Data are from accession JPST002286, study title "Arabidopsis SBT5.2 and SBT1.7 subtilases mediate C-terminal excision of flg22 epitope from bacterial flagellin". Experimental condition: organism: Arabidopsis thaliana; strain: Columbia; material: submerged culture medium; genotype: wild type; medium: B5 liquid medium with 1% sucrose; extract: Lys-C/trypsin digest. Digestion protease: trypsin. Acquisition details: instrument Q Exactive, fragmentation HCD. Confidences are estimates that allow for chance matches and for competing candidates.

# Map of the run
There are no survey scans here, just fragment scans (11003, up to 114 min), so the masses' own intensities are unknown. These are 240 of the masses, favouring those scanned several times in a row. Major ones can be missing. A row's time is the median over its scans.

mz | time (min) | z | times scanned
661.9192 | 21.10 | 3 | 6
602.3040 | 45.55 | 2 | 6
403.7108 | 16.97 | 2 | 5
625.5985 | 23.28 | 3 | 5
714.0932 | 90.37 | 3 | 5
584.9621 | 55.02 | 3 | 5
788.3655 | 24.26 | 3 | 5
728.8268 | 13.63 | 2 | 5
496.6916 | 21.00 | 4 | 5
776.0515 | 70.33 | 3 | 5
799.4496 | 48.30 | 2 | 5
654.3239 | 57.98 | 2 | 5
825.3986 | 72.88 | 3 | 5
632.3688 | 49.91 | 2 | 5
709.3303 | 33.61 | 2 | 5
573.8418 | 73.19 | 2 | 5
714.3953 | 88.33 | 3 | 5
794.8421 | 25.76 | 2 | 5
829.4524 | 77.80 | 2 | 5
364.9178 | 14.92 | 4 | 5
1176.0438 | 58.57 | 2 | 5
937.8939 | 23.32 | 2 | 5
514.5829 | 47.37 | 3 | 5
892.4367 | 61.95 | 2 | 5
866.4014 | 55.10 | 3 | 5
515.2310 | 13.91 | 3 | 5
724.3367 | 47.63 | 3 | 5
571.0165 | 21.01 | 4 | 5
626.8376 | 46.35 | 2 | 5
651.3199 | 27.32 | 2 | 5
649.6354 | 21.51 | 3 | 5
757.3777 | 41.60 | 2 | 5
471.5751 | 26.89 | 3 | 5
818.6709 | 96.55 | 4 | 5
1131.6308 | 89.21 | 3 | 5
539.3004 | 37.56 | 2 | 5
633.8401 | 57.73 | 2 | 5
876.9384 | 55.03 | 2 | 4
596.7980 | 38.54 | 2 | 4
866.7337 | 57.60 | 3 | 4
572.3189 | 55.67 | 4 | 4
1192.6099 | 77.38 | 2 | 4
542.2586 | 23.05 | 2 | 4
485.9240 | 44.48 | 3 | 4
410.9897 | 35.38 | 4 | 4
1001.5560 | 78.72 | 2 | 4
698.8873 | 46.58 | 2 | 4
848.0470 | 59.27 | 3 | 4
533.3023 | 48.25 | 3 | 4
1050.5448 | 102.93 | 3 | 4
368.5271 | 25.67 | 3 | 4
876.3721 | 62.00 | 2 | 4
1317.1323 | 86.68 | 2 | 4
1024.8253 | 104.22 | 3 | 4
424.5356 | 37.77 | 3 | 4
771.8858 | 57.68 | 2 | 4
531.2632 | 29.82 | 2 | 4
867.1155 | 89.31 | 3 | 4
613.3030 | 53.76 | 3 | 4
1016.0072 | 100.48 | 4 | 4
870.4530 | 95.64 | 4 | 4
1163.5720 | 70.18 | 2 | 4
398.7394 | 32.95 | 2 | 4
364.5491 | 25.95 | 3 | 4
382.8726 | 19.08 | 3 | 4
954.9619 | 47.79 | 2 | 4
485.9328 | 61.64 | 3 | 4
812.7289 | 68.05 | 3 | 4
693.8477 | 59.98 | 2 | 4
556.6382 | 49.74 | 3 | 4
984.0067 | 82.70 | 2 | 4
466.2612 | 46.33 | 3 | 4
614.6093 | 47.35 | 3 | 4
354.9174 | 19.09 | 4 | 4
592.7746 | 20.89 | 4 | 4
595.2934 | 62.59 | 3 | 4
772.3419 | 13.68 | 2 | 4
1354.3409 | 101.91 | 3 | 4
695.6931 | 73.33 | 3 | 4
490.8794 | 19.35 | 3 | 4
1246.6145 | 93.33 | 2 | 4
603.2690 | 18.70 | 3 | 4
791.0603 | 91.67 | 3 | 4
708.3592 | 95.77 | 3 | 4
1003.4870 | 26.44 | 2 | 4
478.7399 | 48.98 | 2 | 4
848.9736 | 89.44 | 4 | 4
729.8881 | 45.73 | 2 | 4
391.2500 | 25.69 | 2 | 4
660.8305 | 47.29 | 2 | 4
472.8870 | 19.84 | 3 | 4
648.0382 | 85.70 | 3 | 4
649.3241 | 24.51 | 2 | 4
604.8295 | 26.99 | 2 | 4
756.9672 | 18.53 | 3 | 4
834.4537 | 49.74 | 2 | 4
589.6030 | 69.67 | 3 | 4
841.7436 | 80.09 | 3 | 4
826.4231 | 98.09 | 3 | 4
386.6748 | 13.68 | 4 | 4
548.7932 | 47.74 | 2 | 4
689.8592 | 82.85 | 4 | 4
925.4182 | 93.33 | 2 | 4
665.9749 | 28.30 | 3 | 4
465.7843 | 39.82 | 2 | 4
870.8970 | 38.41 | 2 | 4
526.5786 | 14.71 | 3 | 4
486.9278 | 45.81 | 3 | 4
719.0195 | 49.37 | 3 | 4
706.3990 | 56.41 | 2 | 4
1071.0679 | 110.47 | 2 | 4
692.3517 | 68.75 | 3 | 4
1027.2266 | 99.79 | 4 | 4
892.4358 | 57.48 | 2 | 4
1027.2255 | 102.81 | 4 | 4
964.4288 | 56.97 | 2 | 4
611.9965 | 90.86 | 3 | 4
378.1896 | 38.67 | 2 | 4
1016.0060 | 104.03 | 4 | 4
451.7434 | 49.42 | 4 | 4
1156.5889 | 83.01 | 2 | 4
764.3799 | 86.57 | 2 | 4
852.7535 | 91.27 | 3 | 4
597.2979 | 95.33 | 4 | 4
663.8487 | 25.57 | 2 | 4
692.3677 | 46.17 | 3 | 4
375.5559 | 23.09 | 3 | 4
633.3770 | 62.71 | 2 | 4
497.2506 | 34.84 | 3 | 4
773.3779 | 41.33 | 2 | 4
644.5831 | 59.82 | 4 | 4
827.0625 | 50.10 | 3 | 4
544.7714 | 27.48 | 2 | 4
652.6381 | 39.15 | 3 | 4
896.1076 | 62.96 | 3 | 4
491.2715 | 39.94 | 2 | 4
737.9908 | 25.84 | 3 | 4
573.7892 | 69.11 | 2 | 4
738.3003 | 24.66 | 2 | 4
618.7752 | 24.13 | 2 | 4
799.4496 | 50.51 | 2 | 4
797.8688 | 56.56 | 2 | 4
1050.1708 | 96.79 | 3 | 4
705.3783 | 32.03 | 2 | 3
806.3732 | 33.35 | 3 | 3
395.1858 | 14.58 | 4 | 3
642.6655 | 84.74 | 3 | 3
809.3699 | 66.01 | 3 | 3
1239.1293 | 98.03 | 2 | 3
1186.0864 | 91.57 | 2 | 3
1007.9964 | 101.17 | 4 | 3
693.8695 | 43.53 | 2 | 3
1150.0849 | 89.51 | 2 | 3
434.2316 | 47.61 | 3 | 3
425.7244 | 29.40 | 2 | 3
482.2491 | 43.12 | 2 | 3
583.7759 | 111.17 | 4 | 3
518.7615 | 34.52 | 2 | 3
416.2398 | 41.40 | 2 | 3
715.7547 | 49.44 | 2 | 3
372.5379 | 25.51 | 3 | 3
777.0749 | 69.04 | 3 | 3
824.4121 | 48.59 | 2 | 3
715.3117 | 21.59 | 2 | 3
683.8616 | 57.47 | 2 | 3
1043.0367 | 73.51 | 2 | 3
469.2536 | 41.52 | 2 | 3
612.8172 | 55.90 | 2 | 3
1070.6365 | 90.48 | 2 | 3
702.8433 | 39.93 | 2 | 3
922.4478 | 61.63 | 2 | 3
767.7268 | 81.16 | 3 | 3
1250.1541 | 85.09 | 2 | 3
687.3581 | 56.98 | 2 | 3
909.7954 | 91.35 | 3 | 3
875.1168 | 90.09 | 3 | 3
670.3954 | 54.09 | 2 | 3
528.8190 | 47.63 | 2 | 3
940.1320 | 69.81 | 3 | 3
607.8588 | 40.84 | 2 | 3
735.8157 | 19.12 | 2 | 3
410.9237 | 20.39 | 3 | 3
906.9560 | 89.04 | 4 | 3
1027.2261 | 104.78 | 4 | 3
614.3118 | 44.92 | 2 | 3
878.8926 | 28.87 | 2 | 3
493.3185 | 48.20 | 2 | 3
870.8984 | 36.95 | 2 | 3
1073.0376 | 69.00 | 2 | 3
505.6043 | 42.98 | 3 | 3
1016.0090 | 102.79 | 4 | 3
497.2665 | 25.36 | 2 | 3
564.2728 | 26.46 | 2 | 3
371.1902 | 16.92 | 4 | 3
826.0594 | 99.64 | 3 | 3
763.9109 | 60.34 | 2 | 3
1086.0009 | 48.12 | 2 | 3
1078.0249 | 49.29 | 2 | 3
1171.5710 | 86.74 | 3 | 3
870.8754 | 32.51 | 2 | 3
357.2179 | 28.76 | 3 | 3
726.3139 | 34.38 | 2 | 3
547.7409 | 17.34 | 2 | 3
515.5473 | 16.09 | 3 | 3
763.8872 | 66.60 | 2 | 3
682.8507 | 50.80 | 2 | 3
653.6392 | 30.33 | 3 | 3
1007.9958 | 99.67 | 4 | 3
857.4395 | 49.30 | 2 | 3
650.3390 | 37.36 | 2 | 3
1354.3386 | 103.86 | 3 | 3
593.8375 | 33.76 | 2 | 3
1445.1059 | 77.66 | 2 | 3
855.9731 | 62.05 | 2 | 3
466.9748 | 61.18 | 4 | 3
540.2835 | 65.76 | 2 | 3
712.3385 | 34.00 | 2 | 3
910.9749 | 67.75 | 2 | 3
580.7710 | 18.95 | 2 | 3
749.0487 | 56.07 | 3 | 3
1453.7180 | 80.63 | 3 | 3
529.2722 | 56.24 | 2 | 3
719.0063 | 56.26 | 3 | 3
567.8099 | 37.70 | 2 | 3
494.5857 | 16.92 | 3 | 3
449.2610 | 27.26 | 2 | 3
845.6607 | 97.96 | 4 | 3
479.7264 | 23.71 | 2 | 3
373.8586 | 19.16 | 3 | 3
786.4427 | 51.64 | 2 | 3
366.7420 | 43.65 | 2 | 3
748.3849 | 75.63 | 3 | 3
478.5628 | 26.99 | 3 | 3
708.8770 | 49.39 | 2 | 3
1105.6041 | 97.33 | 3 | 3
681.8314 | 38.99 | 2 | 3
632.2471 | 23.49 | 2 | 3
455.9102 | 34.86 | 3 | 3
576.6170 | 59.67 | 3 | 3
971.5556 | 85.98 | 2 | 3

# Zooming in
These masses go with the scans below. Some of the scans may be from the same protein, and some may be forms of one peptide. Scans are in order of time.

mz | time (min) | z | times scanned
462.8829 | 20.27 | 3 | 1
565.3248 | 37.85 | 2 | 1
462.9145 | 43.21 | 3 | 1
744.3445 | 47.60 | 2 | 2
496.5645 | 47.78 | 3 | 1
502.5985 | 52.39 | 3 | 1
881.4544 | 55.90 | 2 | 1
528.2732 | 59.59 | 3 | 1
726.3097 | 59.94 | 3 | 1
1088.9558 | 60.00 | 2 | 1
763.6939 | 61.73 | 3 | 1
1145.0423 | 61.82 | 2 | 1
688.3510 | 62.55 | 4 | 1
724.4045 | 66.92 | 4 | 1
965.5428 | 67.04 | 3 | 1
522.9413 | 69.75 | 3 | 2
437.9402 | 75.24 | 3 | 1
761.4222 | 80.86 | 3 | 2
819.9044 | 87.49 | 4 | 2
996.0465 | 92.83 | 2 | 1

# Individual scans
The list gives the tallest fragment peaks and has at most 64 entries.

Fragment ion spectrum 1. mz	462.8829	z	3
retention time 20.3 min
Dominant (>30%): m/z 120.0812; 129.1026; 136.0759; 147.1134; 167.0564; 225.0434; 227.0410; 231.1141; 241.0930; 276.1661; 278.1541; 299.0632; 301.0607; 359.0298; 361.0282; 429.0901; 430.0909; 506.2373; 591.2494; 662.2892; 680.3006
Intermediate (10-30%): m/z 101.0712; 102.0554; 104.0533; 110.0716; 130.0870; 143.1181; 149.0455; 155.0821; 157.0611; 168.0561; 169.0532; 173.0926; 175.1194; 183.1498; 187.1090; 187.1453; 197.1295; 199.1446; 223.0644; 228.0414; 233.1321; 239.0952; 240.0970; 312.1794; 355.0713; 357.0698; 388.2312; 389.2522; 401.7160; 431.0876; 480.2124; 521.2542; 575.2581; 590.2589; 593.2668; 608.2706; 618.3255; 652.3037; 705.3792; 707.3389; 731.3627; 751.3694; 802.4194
Fragment assignments: 101.07 = immonium Q | 104.05 = immonium M | 120.08 = immonium F | 129.10 = y_1-H2O | 130.09 = y_1-NH3 | 147.11 = y_1 | 278.15 = y_2 | 480.21 = y_4 | 506.24 = b_4 | 575.26 = b_5-H2O | 590.26 = y_5-H2O | 591.25 = y_5-NH3 | 593.27 = b_5 | 608.27 = y_5 | 652.30 = a_6 | 662.29 = b_6-H2O | 680.30 = b_6 | 707.34 = y_6
Best hit: RFSDSSVQSDMK [confident]
From: Heat shock 70 kDa protein 1 (HSP70-1, P22953, Arabidopsis thaliana)

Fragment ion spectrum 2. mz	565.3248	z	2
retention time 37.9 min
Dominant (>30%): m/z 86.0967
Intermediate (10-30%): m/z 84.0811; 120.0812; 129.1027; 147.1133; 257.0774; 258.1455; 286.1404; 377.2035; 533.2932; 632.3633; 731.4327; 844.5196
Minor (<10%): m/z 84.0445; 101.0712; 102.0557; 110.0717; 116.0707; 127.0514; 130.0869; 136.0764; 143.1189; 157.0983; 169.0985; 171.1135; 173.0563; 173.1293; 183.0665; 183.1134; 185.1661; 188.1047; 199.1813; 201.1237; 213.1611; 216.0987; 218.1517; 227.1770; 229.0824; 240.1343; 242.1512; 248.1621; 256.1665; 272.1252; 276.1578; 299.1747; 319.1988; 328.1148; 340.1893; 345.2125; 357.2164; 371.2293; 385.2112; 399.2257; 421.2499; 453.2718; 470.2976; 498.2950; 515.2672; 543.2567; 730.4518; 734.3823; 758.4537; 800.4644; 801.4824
Fragment assignments: 84.04 = immonium E-H2O | 84.08 = immonium K-NH3 | 86.10 = immonium L/I | 102.06 = immonium E | 129.10 = y_1-H2O | 130.09 = y_1-NH3 | 147.11 = y_1 | 157.10 = internal VG | 173.06 = b_2 | 173.13 = internal VT-CO | 183.11 = internal VT-H2O | 185.17 = internal LV-CO | 199.18 = internal IL-CO | 201.12 = internal VT | 213.16 = internal LV | 227.18 = internal IL | 256.17 = internal VVG | 258.15 = a_3 | 276.16 = y_2 | 286.14 = b_3 | 357.22 = y_7-H2O++ | 371.23 = a_4 | 377.20 = y_3 | 399.23 = b_4 | 470.30 = y_9-H2O++ | 498.30 = b_5 | 533.29 = y_5 | 632.36 = y_6 | 731.43 = y_7 | 844.52 = y_8
Best hit: GDILVVGVTEK [confident]
From: Leucine aminopeptidase 1 (LAP1, P30184, Arabidopsis thaliana)

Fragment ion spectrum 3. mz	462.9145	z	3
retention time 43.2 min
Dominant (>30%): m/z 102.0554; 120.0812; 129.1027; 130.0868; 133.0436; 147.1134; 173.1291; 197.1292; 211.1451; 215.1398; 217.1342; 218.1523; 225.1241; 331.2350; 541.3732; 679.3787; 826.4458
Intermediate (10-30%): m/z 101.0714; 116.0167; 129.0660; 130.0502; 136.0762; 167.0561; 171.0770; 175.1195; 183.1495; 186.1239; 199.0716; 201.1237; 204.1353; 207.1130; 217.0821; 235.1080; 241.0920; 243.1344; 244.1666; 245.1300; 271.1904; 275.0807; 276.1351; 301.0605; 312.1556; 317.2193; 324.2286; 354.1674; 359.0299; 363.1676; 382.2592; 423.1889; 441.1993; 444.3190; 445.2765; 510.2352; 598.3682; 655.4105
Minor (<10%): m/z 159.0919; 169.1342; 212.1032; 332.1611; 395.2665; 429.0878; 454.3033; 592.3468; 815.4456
Fragment assignments: 102.06 = a_1 | 129.10 = y_1-H2O | 130.09 = y_1-NH3 | 133.04 = immonium C(cam) | 147.11 = y_1 | 201.12 = y_2-NH3 | 215.14 = a_2 | 218.15 = y_2 | 225.12 = b_2-H2O | 243.13 = b_2 | 271.19 = y_5++ | 324.23 = internal PII | 331.24 = y_3 | 354.17 = b_3-H2O | 395.27 = internal PIIA | 441.20 = b_4-H2O | 444.32 = y_4 | 541.37 = y_5 | 655.41 = y_6 | 815.45 = y_7
Best hit: ELESIC[Carbamidomethyl]NPIIAK [confident]
From: Heat shock 70 kDa protein 1 (HSP70-1, P22953, Arabidopsis thaliana) (or a close relative)

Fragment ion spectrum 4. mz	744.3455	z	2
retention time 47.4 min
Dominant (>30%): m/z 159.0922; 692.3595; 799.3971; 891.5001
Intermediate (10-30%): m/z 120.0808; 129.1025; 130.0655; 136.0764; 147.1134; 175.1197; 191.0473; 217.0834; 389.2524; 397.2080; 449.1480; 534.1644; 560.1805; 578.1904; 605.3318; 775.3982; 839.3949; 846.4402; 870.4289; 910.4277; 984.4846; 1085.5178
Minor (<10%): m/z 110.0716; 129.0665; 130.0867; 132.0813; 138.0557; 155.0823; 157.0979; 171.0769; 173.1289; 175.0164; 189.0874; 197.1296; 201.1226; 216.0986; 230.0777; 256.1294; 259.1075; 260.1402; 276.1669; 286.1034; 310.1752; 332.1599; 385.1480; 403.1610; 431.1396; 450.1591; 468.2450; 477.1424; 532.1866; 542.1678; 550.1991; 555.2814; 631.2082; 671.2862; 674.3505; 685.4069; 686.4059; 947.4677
Fragment assignments: 120.08 = immonium F | 129.10 = y_1-H2O | 130.09 = y_1-NH3 | 136.08 = immonium Y | 147.11 = y_1 | 159.09 = immonium W | 189.09 = a_2 | 216.10 = internal TN | 217.08 = b_2 | 310.18 = y_2 | 332.16 = internal PFS | 385.15 = b_3-H2O | 397.21 = y_3 | 403.16 = b_3 | 468.25 = y_4 | 555.28 = y_5 | 671.29 = b_6-H2O | 799.40 = y_7 | 870.43 = y_8 | 984.48 = y_9 | 1085.52 = y_10
Best hit: TDWTNAPFSASYK [confident]
From: Putative xyloglucan endotransglucosylase/hydrolase protein 13 (XTH13, Q9FKL8, Arabidopsis thaliana)

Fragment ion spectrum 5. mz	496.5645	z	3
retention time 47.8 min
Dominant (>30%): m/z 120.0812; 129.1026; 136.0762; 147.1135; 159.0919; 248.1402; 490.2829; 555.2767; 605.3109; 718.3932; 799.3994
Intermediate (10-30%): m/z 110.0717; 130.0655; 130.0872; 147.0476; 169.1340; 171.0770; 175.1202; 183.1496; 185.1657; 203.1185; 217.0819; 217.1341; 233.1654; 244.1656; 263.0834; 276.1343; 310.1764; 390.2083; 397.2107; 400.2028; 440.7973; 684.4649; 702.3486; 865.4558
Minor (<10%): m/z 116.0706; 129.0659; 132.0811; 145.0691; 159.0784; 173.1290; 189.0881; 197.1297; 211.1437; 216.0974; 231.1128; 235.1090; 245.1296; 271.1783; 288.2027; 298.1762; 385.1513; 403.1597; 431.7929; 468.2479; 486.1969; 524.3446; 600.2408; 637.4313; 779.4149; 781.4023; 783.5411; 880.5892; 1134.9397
The same neutral mass as scan 4, at another charge and at about the same time. Shared peaks include that scan's b_2, b_3, y_1, y_2, y_3, y_4, y_5 and y_7.
Fragment assignments: 120.08 = immonium F | 129.10 = y_1-H2O | 130.09 = y_1-NH3 | 136.08 = immonium Y | 147.11 = y_1 | 159.09 = immonium W | 189.09 = a_2 | 217.08 = b_2 | 310.18 = y_2 | 385.15 = b_3-H2O | 397.21 = y_3 | 400.20 = y_7++ | 403.16 = b_3 | 468.25 = y_4 | 486.20 = b_4-H2O | 555.28 = y_5 | 600.24 = b_5-H2O | 702.35 = y_6 | 781.40 = y_7-H2O | 799.40 = y_7
Best hit: TDWTNAPFSASYK [confident]
From: Putative xyloglucan endotransglucosylase/hydrolase protein 13 (XTH13, Q9FKL8, Arabidopsis thaliana)
Probably co-isolated: IPVTIIIPK (2+, m/z 497.34): 211.14 = b_2 | 244.17 = y_2 | 524.34 = b_5 | 637.43 = b_6 | 684.46 = y_6 | 880.59 = y_8

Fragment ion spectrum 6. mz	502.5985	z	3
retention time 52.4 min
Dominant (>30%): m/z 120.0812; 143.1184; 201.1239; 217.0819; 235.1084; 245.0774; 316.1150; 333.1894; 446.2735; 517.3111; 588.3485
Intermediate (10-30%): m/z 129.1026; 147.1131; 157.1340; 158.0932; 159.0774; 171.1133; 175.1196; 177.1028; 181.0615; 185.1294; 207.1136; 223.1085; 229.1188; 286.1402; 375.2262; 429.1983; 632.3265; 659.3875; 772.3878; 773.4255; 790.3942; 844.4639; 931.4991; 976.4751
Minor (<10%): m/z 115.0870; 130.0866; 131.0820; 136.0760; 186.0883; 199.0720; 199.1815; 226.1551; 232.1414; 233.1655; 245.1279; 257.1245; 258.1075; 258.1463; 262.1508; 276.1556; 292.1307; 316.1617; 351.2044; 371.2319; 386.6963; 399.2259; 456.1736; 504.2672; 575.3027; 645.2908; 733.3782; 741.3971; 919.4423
Fragment assignments: 120.08 = immonium F | 129.10 = y_1-H2O | 130.09 = y_1-NH3 | 143.12 = a_2 | 147.11 = y_1 | 171.11 = b_2 | 258.11 = internal GAE | 258.15 = a_3 | 276.16 = y_2 | 286.14 = b_3 | 371.23 = a_4 | 375.23 = y_3 | 386.70 = y_8-H2O++ | 399.23 = b_4 | 429.20 = internal AEVE | 504.27 = y_4 | 575.30 = y_5 | 632.33 = y_6 | 733.38 = y_7 | 772.39 = y_8-H2O | 773.43 = b_8 | 790.39 = y_8 | 919.44 = y_9-H2O | 931.50 = b_10 | 976.48 = y_10-H2O
Best hit: AVDIIGFGTGAEVEK [confident]
From: Leucine aminopeptidase 1 (LAP1, P30184, Arabidopsis thaliana)

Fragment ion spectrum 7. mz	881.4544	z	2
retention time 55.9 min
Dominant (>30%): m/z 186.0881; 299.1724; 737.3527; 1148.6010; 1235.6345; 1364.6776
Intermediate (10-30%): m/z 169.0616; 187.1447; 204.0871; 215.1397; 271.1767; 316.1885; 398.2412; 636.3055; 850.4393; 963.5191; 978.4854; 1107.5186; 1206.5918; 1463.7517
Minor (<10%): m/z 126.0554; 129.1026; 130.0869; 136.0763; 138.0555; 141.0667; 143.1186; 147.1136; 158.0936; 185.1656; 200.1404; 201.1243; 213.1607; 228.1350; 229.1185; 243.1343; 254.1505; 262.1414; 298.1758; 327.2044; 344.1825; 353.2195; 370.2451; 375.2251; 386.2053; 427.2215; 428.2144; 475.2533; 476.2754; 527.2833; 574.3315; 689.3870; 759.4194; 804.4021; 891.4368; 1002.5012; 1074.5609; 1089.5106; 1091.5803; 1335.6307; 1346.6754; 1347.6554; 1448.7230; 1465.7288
Fragment assignments: 129.10 = y_1-H2O | 130.09 = y_1-NH3 | 147.11 = y_1 | 158.09 = a_2 | 169.06 = b_2-NH3 | 185.17 = internal IV-CO | 186.09 = b_2 | 187.14 = internal LT-CO | 200.14 = internal NI-CO | 201.12 = internal VE-CO | 213.16 = internal IV | 215.14 = internal LT | 228.14 = internal NI | 229.12 = internal VE | 262.14 = y_2 | 271.18 = a_3 | 299.17 = b_3 | 327.20 = internal NIV | 370.25 = a_4 | 375.23 = y_3 | 386.21 = internal SGQL | 398.24 = b_4 | 476.28 = y_4 | 527.28 = b_5 | 636.31 = y_5 | 737.35 = y_6 | 850.44 = y_7 | 963.52 = y_8 | 1074.56 = y_9-NH3 | 1091.58 = y_9 | 1148.60 = y_10 | 1235.63 = y_11 | 1346.68 = y_12-H2O | 1347.66 = y_12-NH3 | 1364.68 = y_12 | 1463.75 = y_13
Best hit: ANIVESGQLLTC[Carbamidomethyl]TLDK [confident]
From: Putative xyloglucan endotransglucosylase/hydrolase protein 13 (XTH13, Q9FKL8, Arabidopsis thaliana)

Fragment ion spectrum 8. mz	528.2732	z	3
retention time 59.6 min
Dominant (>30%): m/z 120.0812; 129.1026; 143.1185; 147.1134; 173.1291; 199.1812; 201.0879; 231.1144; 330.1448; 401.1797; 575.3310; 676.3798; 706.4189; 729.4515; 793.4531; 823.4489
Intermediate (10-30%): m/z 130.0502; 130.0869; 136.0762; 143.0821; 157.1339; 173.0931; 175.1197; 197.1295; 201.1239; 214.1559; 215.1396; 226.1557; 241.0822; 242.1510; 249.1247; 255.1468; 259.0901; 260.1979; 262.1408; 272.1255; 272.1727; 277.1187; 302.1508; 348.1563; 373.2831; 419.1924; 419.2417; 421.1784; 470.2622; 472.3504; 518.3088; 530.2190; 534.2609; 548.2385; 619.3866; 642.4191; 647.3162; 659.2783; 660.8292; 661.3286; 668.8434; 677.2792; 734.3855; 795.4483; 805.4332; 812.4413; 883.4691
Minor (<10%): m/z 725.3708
Fragment assignments: 120.08 = immonium F | 129.10 = y_1-H2O | 130.09 = y_1-NH3 | 147.11 = y_1 | 249.12 = a_2 | 260.20 = y_2 | 272.13 = internal AAE | 277.12 = b_2 | 330.14 = b_3-H2O | 348.16 = b_3 | 373.28 = y_3 | 401.18 = b_4-H2O | 419.19 = b_4 | 421.18 = internal SSM[Oxidation]V | 472.35 = y_4 | 548.24 = b_5 | 619.39 = y_5 | 642.42 = y_6-CH4SO | 677.28 = b_6 | 706.42 = y_6 | 729.45 = y_7-CH4SO | 793.45 = y_7
Best hit: EFAAEEISSM[Oxidation]VLIK [confident]
From: Heat shock 70 kDa protein 1 (HSP70-1, P22953, Arabidopsis thaliana)

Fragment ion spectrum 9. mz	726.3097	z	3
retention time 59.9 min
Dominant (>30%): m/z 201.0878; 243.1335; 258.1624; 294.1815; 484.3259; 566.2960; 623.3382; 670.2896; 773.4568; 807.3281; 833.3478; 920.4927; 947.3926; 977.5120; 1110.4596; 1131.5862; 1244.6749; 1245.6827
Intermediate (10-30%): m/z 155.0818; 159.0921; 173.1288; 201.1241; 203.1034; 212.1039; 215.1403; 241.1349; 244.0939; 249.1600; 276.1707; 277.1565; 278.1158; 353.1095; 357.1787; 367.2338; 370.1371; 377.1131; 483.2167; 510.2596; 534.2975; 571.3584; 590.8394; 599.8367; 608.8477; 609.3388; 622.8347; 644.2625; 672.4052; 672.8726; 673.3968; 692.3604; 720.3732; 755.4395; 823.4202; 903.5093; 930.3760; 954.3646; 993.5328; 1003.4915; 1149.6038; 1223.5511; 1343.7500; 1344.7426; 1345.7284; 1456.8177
Fragment assignments: 159.09 = immonium W | 258.16 = a_2 | 276.17 = y_2-H2O | 277.16 = y_2-NH3 | 294.18 = y_2 | 377.11 = internal C[Carbamidomethyl]TD | 510.26 = y_4 | 644.26 = b_5 | 670.29 = y_5 | 807.33 = b_6 | 833.35 = y_6 | 930.38 = y_7-NH3 | 947.39 = y_7 | 954.36 = b_7 | 1110.46 = y_8 | 1223.55 = y_9
Best hit: WVQDDYM[Oxidation]IYNYC[Carbamidomethyl]TDFK [fairly confident]
From: Putative xyloglucan endotransglucosylase/hydrolase protein 13 (XTH13, Q9FKL8, Arabidopsis thaliana)

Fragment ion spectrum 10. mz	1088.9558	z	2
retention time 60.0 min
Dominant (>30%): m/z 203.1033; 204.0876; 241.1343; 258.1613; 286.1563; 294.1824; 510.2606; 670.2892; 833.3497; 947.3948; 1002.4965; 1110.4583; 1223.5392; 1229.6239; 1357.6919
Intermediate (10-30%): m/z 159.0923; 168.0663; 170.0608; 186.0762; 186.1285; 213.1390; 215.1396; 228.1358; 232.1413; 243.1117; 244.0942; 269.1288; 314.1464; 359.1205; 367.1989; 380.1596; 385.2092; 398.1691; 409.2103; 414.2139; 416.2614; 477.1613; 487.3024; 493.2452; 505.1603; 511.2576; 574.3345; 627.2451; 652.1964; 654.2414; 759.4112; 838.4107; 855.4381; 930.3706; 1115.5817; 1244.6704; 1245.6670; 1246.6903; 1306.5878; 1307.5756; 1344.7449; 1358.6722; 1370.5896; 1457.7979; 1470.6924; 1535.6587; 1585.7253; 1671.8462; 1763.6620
Same neutral mass as scan 9, at another charge and at about the same time. The peaks in common include scan 9's y_2, y_4, y_5, y_6, y_7, y_8 and y_9.
Fragment assignments: 159.09 = immonium W | 258.16 = a_2 | 286.16 = b_2 | 294.18 = y_2 | 359.12 = internal QDD | 409.21 = y_3 | 414.21 = b_3 | 510.26 = y_4 | 627.25 = b_5-NH3 | 670.29 = y_5 | 833.35 = y_6 | 930.37 = y_7-NH3 | 947.39 = y_7 | 1110.46 = y_8 | 1223.54 = y_9 | 1306.59 = y_10-CH4SO | 1370.59 = y_10
Best hit: WVQDDYM[Oxidation]IYNYC[Carbamidomethyl]TDFK [confident]
From: Putative xyloglucan endotransglucosylase/hydrolase protein 13 (XTH13, Q9FKL8, Arabidopsis thaliana)

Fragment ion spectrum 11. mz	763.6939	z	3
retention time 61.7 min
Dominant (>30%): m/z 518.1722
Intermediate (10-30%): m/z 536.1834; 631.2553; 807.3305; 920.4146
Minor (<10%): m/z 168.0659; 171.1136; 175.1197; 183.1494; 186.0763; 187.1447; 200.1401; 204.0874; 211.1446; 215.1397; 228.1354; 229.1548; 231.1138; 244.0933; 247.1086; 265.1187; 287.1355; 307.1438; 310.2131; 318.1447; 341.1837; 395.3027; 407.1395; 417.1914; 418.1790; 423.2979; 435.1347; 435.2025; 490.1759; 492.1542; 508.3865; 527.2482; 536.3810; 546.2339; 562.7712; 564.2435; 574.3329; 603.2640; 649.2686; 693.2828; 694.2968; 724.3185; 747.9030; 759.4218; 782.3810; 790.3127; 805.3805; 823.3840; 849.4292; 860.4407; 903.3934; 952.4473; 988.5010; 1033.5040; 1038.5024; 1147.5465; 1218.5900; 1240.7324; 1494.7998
Fragment assignments: 171.11 = b_2 | 287.14 = internal TAN | 307.14 = y_2 | 341.18 = b_4-H2O | 417.19 = y_3-H2O | 418.18 = y_3-NH3 | 435.20 = y_3 | 546.23 = y_4-H2O | 564.24 = y_4 | 693.28 = y_5 | 724.32 = b_7 | 790.31 = y_6-NH3 | 805.38 = b_8-H2O | 807.33 = y_6 | 823.38 = b_8 | 903.39 = y_7-NH3 | 920.41 = y_7 | 952.45 = b_9-H2O | 1033.50 = y_8 | 1147.55 = y_9 | 1218.59 = y_10
Best hit: VASTYSDVFTANILNEEQC[Carbamidomethyl]K [confident]
From: Leucine aminopeptidase 1 (LAP1, P30184, Arabidopsis thaliana)

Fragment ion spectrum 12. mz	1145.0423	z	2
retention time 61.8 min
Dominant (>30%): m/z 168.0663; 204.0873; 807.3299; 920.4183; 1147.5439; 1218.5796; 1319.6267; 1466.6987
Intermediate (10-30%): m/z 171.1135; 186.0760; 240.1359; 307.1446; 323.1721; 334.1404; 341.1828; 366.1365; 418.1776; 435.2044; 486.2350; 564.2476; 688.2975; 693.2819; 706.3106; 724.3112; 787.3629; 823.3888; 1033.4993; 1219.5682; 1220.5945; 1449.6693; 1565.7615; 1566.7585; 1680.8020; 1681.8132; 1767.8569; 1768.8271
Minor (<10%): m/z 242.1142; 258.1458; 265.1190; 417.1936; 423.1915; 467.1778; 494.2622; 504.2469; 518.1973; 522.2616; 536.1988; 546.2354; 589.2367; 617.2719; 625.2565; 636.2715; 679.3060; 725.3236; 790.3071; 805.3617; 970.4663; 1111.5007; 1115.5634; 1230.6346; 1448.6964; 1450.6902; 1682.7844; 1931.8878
Same neutral mass as scan 11, at another charge and at about the same time. The peaks in common include that scan's y_3, y_4, y_5, y_6, y_7, y_8, y_9 and y_10.
Fragment assignments: 171.11 = b_2 | 240.14 = b_3-H2O | 258.15 = b_3 | 265.12 = internal TY | 307.14 = y_2 | 341.18 = b_4-H2O | 417.19 = y_3-H2O | 418.18 = y_3-NH3 | 423.19 = internal ASTY | 435.20 = y_3 | 467.18 = internal TYSD | 494.26 = a_5 | 504.25 = b_5-H2O | 522.26 = b_5 | 546.24 = y_4-H2O | 564.25 = y_4 | 693.28 = y_5 | 706.31 = b_7-H2O | 724.31 = b_7 | 790.31 = y_6-NH3 | 805.36 = b_8-H2O | 807.33 = y_6 | 823.39 = b_8 | 920.42 = y_7 | 970.47 = b_9 | 1033.50 = y_8 | 1147.54 = y_9 | 1218.58 = y_10 | 1319.63 = y_11 | 1448.70 = y_12-H2O | 1449.67 = y_12-NH3 | 1466.70 = y_12 | 1565.76 = y_13 | 1566.76 = y_13 13C | 1680.80 = y_14 | 1681.81 = y_14 13C | 1767.86 = y_15
Best hit: VASTYSDVFTANILNEEQC[Carbamidomethyl]K [confident]
From: Leucine aminopeptidase 1 (LAP1, P30184, Arabidopsis thaliana)

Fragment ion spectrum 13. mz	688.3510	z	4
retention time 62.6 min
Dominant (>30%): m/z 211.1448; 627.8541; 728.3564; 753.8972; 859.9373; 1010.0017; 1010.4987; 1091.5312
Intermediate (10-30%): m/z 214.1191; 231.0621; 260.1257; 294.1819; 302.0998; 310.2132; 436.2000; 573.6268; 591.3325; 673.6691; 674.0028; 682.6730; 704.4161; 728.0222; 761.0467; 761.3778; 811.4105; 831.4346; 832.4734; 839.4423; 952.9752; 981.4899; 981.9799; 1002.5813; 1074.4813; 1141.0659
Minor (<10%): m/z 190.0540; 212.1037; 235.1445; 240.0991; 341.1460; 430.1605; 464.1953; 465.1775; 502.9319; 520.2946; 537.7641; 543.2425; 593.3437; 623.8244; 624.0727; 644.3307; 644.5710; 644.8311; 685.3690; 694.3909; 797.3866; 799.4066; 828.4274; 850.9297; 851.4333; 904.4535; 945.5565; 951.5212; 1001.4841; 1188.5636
Fragment assignments: 211.14 = internal PL | 260.13 = b_3 | 310.21 = internal PLV | 464.20 = internal YGGW | 465.18 = internal PDHD | 502.93 = y_13+++ | 573.63 = y_15+++ | 593.34 = y_5 | 627.85 = y_11++ | 673.67 = y_18+++ | 674.00 = y_18+++ 13C | 685.37 = y_12++ | 694.39 = y_6 | 728.02 = y_19+++ | 728.36 = y_19+++ 13C | 753.90 = y_13++ | 761.05 = y_20+++ | 761.38 = y_20+++ 13C | 811.41 = y_14++ | 828.43 = b_9-H2O | 850.93 = y_15-H2O++ | 851.43 = y_15-H2O++ 13C | 859.94 = y_15++ | 951.52 = y_9 | 952.98 = y_16++ | 981.49 = y_17++ | 1001.48 = y_18-NH3++ | 1010.00 = y_18++ | 1010.50 = y_18++ 13C | 1091.53 = y_19++ | 1141.07 = y_20++
Best hit: TGTPLVYGGWPDHDFRGTVTFAVTR [confident]
From: EP1-like glycoprotein 2 (At1g78830, Q9ZVA2, Arabidopsis thaliana)

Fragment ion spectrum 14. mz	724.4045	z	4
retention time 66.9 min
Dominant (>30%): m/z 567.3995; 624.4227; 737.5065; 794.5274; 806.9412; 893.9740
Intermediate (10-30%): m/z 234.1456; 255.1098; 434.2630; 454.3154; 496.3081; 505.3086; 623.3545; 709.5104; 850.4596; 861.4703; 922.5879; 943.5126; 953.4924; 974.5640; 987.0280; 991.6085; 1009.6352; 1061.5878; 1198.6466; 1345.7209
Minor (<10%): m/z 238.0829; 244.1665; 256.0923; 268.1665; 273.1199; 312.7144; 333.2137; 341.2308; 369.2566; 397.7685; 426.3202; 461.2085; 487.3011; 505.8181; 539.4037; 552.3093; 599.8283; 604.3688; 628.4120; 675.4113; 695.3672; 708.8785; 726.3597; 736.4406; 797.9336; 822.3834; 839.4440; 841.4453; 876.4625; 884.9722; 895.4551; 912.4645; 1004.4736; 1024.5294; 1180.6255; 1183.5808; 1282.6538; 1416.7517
Fragment assignments: 234.15 = y_2 | 255.11 = internal GQS-H2O | 268.17 = internal PVA | 273.12 = internal GQS | 312.71 = b_6++ | 333.21 = y_3 | 341.23 = b_3 | 369.26 = b_7++ | 397.77 = b_8++ | 426.32 = a_4 | 434.26 = y_4 | 454.32 = b_4 | 496.31 = b_10-H2O++ | 505.31 = b_10++ | 539.40 = a_5 | 567.40 = b_5 | 599.83 = y_12++ | 604.37 = y_6 | 624.42 = b_6 | 675.41 = y_7 | 708.88 = y_14++ | 709.51 = a_7 | 737.51 = b_7 | 794.53 = b_8 | 797.93 = y_16-H2O++ | 806.94 = y_16++ | 841.45 = y_17-H2O++ | 850.46 = y_17++ | 861.47 = y_9 | 884.97 = y_18-H2O++ | 893.97 = y_18++ | 922.59 = b_9 | 943.51 = y_19++ | 974.56 = y_10 | 987.03 = y_20++ | 991.61 = b_10-H2O | 1061.59 = y_11 | 1198.65 = y_12 | 1345.72 = y_13 | 1416.75 = y_14
Best hit: RIALIGLGQSVSSPVAFHSLGEAVATVSK [confident]
From: Leucine aminopeptidase 1 (LAP1, P30184, Arabidopsis thaliana)

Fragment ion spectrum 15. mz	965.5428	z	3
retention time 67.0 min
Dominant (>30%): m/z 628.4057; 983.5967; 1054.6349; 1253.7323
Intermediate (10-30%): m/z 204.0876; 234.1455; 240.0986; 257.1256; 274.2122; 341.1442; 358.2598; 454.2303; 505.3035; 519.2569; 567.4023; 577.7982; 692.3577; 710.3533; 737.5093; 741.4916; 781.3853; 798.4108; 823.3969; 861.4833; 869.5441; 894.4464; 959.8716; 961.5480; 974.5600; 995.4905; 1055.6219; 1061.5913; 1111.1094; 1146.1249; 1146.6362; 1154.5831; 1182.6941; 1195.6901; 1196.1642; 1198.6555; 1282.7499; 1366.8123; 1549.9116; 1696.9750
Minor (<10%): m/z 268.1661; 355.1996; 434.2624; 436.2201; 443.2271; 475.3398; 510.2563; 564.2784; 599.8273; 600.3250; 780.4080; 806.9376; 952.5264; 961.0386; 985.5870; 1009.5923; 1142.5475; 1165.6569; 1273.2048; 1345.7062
The same neutral mass as scan 14, at another charge and at about the same time. Shared peaks include that scan's y_4, y_9, y_10, y_11, y_12, y_12++, y_13 and y_16++.
Fragment assignments: 234.15 = y_2 | 268.17 = internal PVA | 355.20 = internal SPVA | 434.26 = y_4 | 505.30 = y_5 | 567.40 = b_5 | 599.83 = y_12++ | 600.33 = y_12++ 13C | 737.51 = b_7 | 798.41 = y_16-NH3++ | 806.94 = y_16++ | 861.48 = y_9 | 952.53 = b_19-NH3++ | 959.87 = precursor-NH3+++ | 961.04 = b_19++ | 961.55 = b_19++ 13C | 974.56 = y_10 | 1061.59 = y_11 | 1146.12 = b_23++ | 1146.64 = b_23++ 13C | 1198.66 = y_12 | 1273.20 = b_26-NH3++ | 1282.75 = b_13 | 1345.71 = y_13 | 1549.91 = b_16 | 1696.98 = b_17
Best hit: RIALIGLGQSVSSPVAFHSLGEAVATVSK [fairly confident]
From: Leucine aminopeptidase 1 (LAP1, P30184, Arabidopsis thaliana)

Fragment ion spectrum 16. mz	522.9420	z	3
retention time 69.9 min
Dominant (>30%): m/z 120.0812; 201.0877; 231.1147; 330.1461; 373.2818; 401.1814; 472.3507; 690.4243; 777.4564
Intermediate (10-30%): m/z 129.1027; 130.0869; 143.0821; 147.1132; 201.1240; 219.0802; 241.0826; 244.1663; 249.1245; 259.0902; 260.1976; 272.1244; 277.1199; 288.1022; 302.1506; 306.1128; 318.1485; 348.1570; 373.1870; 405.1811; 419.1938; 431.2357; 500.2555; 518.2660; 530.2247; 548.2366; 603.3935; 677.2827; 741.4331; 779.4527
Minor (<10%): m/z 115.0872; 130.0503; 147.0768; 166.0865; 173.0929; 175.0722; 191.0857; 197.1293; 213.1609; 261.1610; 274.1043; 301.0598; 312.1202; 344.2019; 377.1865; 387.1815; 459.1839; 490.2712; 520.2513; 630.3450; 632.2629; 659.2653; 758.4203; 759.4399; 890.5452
Relative to scan 8, this peptide measures about 15.99 Da lighter. Shared peaks include scan 8's b_3, b_4, b_5, b_6, y_1, y_2, y_3 and y_4. Shifted by that mass: scan 8's y_5 to 603.39, y_6 to 690.42, y_7 to 777.46.
Fragment assignments: 115.09 = internal AA-CO | 120.08 = immonium F | 129.10 = y_1-H2O | 130.09 = y_1-NH3 | 143.08 = internal AA | 147.08 = internal SS-CO | 147.11 = y_1 | 173.09 = internal AE-CO | 175.07 = internal SS | 191.09 = internal SM-CO | 201.09 = internal AE | 201.12 = internal IS | 213.16 = internal VL | 219.08 = internal SM | 231.11 = internal MV | 249.12 = a_2 | 260.20 = y_2 | 272.12 = internal AAE | 277.12 = b_2 | 288.10 = internal SSM-H2O | 306.11 = internal SSM | 318.15 = internal SMV | 330.15 = b_3-H2O | 344.20 = internal MVL | 348.16 = b_3 | 373.28 = y_3 | 401.18 = b_4-H2O | 405.18 = internal SSMV | 419.19 = b_4 | 431.24 = internal SMVL | 472.35 = y_4 | 530.22 = b_5-H2O | 548.24 = b_5 | 603.39 = y_5 | 659.27 = b_6-H2O | 677.28 = b_6 | 690.42 = y_6 | 759.44 = y_7-H2O | 777.46 = y_7 | 890.55 = y_8
Best hit: EFAAEEISSMVLIK [confident]
From: Heat shock 70 kDa protein 1 (HSP70-1, P22953, Arabidopsis thaliana)

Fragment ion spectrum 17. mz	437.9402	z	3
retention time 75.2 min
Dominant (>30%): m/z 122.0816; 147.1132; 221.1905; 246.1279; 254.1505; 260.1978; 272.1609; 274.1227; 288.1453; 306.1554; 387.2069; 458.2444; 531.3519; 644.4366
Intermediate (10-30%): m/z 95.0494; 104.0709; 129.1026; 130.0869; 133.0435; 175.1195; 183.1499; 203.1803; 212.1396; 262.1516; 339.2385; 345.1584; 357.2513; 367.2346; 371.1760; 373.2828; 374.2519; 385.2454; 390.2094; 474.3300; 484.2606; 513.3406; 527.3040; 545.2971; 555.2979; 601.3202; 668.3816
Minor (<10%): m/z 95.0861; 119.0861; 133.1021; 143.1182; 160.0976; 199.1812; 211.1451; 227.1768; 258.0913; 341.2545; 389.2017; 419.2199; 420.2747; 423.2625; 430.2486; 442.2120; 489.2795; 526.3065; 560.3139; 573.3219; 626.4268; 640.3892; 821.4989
Fragment assignments: 129.10 = y_1-H2O | 130.09 = y_1-NH3 | 133.04 = a_1 | 147.11 = y_1 | 183.15 = internal PL-CO | 199.18 = internal LL-CO | 211.15 = internal PL | 227.18 = internal LL | 246.13 = a_2 | 254.15 = internal LGT-H2O | 260.20 = y_2 | 272.16 = internal LGT | 274.12 = b_2 | 373.28 = y_3 | 385.25 = internal LLGT | 387.21 = b_3 | 430.25 = a_4 | 458.24 = b_4 | 474.33 = y_4 | 513.34 = y_5-H2O | 527.30 = a_5 | 531.35 = y_5 | 555.30 = b_5 | 626.43 = y_6-H2O | 640.39 = a_6 | 644.44 = y_6 | 668.38 = b_6
Best hit: C[Carbamidomethyl]LLAPLLGTLIK [confident]
From: EP1-like glycoprotein 2 (At1g78830, Q9ZVA2, Arabidopsis thaliana) (or a close relative)

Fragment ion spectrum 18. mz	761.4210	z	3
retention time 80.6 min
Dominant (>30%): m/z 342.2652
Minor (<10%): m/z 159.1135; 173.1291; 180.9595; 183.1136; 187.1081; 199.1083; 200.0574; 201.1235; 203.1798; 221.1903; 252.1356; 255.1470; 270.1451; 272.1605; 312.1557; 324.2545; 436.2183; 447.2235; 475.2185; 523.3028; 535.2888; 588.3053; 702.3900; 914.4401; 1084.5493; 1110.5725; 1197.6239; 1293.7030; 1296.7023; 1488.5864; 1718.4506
Fragment assignments: 173.13 = a_2 | 183.11 = b_2-H2O | 201.12 = b_2 | 270.15 = b_3-H2O | 523.30 = y_4 | 914.44 = y_7 | 1084.55 = y_9 | 1197.62 = y_10 | 1296.70 = y_11
Best hit: LSSVSALASGIVLGLFEDGRYK [fairly confident]
From: Leucine aminopeptidase 1 (LAP1, P30184, Arabidopsis thaliana)

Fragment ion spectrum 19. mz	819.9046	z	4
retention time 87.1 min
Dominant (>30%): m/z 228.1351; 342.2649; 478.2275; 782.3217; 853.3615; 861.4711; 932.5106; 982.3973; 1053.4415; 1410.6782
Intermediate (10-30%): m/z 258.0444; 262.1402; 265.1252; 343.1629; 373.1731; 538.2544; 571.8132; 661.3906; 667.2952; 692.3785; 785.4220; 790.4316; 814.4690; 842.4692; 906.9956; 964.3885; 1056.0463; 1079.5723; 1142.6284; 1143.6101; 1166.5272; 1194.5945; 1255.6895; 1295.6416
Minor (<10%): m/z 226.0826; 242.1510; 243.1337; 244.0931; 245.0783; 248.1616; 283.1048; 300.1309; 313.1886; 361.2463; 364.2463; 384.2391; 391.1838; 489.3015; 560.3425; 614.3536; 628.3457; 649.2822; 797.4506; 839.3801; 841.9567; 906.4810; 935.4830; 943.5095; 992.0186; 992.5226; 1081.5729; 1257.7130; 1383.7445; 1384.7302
Fragment assignments: 242.15 = internal IQ | 243.13 = internal IE | 245.08 = internal ED | 262.14 = y_2 | 300.13 = internal GNQ | 313.19 = internal QAI | 373.17 = y_3-H2O | 391.18 = y_3 | 538.25 = y_4 | 571.81 = b_10++ | 614.35 = b_5 | 628.35 = b_11++ | 649.28 = y_5-H2O | 667.30 = y_5 | 692.38 = b_12++ | 782.32 = y_6 | 785.42 = b_13++ | 797.45 = b_7-NH3 | 814.47 = b_7 | 841.96 = b_14++ | 853.36 = y_7 | 906.48 = b_15++ | 943.51 = b_8 | 964.39 = y_8-H2O | 982.40 = y_8 | 992.02 = b_17++ | 992.52 = b_17++ 13C | 1053.44 = y_9 | 1056.05 = b_18++ | 1166.53 = y_10 | 1255.69 = b_11 | 1383.74 = b_12
Best hit: KKIEDSIEQAIQWLEGNQLAEADEFEDK [confident]
From: Heat shock 70 kDa protein 1 (HSP70-1, P22953, Arabidopsis thaliana)

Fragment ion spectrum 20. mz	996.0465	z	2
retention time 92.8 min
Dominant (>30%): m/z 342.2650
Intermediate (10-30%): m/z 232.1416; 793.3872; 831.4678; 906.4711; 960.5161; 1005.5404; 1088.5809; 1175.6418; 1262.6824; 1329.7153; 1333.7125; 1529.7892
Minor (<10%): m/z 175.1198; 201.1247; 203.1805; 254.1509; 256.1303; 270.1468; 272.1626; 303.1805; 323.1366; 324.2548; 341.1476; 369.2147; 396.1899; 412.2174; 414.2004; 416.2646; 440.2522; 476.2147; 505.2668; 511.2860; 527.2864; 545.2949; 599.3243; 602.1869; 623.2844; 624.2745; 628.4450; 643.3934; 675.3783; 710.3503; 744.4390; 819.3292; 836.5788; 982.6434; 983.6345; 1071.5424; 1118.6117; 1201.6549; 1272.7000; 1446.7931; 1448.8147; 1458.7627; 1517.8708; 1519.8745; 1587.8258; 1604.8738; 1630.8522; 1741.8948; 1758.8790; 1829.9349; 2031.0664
Relative to scan 18, the neutral mass is about 291.16 Da lighter. Shared peaks include scan 18's b_2. Moved by the same mass: scan 18's y_4 to 232.14 (y_2 here), y_7 to 623.28 (y_5 here), y_9 to 793.39 (y_7 here), y_10 to 906.47 (y_8 here), y_11 to 1005.54 (y_9 here).
Fragment assignments: 175.12 = y_1 | 201.12 = b_2 | 232.14 = y_2 | 254.15 = internal SAL-H2O | 270.15 = b_3-H2O | 272.16 = internal SAL | 369.21 = b_4-H2O | 476.21 = y_4 | 527.29 = b_6-H2O | 545.29 = b_6 | 623.28 = y_5 | 793.39 = y_7 | 906.47 = y_8 | 1005.54 = y_9 | 1118.61 = y_10 | 1175.64 = y_11 | 1262.68 = y_12 | 1333.71 = y_13 | 1446.79 = y_14 | 1587.83 = y_16-NH3 | 1604.87 = y_16
Best hit: LSSVSALASGIVLGLFEDGR [confident]
From: Leucine aminopeptidase 1 (LAP1, P30184, Arabidopsis thaliana)

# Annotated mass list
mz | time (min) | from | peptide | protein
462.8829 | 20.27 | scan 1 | RFSDSSVQSDMK | HSP70-1
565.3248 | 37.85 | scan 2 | GDILVVGVTEK | LAP1
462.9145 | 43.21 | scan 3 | ELESIC[Carbamidomethyl]NPIIAK | HSP70-1 (or a close relative)
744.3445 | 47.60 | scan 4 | TDWTNAPFSASYK | XTH13
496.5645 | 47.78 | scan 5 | TDWTNAPFSASYK | XTH13
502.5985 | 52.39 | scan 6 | AVDIIGFGTGAEVEK | LAP1
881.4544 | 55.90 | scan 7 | ANIVESGQLLTC[Carbamidomethyl]TLDK | XTH13
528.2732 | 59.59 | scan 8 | EFAAEEISSM[Oxidation]VLIK | HSP70-1
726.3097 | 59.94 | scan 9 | WVQDDYM[Oxidation]IYNYC[Carbamidomethyl]TDFK | XTH13
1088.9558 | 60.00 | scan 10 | WVQDDYM[Oxidation]IYNYC[Carbamidomethyl]TDFK | XTH13
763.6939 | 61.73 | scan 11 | VASTYSDVFTANILNEEQC[Carbamidomethyl]K | LAP1
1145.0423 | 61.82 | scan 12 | VASTYSDVFTANILNEEQC[Carbamidomethyl]K | LAP1
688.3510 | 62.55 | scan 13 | TGTPLVYGGWPDHDFRGTVTFAVTR | At1g78830
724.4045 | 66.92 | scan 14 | RIALIGLGQSVSSPVAFHSLGEAVATVSK | LAP1
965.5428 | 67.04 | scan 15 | RIALIGLGQSVSSPVAFHSLGEAVATVSK | LAP1
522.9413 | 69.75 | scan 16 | EFAAEEISSMVLIK | HSP70-1
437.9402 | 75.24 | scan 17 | C[Carbamidomethyl]LLAPLLGTLIK | At1g78830 (or a close relative)
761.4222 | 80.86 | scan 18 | LSSVSALASGIVLGLFEDGRYK | LAP1
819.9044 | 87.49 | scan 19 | KKIEDSIEQAIQWLEGNQLAEADEFEDK | HSP70-1
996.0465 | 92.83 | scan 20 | LSSVSALASGIVLGLFEDGR | LAP1

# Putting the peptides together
- Scans 1, 3, 8, 16 and 19: 4 peptides of Heat shock 70 kDa protein 1 (HSP70-1, P22953, Arabidopsis thaliana). These scans cover residues 80-91, 117-130, 574-601 and 604-615 of its 651 residues. 1 of the peptides could also come from a close relative.
- Scans 2, 6, 11, 12, 14, 15, 18 and 20: 6 peptides of Leucine aminopeptidase 1 (LAP1, P30184, Arabidopsis thaliana). These scans cover residues 32-42, 96-124, 145-166, 176-190 and 228-247 of its 520 residues.
- Scans 4, 5, 7, 9 and 10: 3 peptides of Putative xyloglucan endotransglucosylase/hydrolase protein 13 (XTH13, Q9FKL8, Arabidopsis thaliana). These scans cover residues 39-54, 203-215 and 256-271 of its 284 residues.
- Scans 13 and 17: 2 peptides of EP1-like glycoprotein 2 (At1g78830, Q9ZVA2, Arabidopsis thaliana). These scans cover residues 213-237 and 432-443 of its 455 residues. 1 of the peptides could also come from a close relative.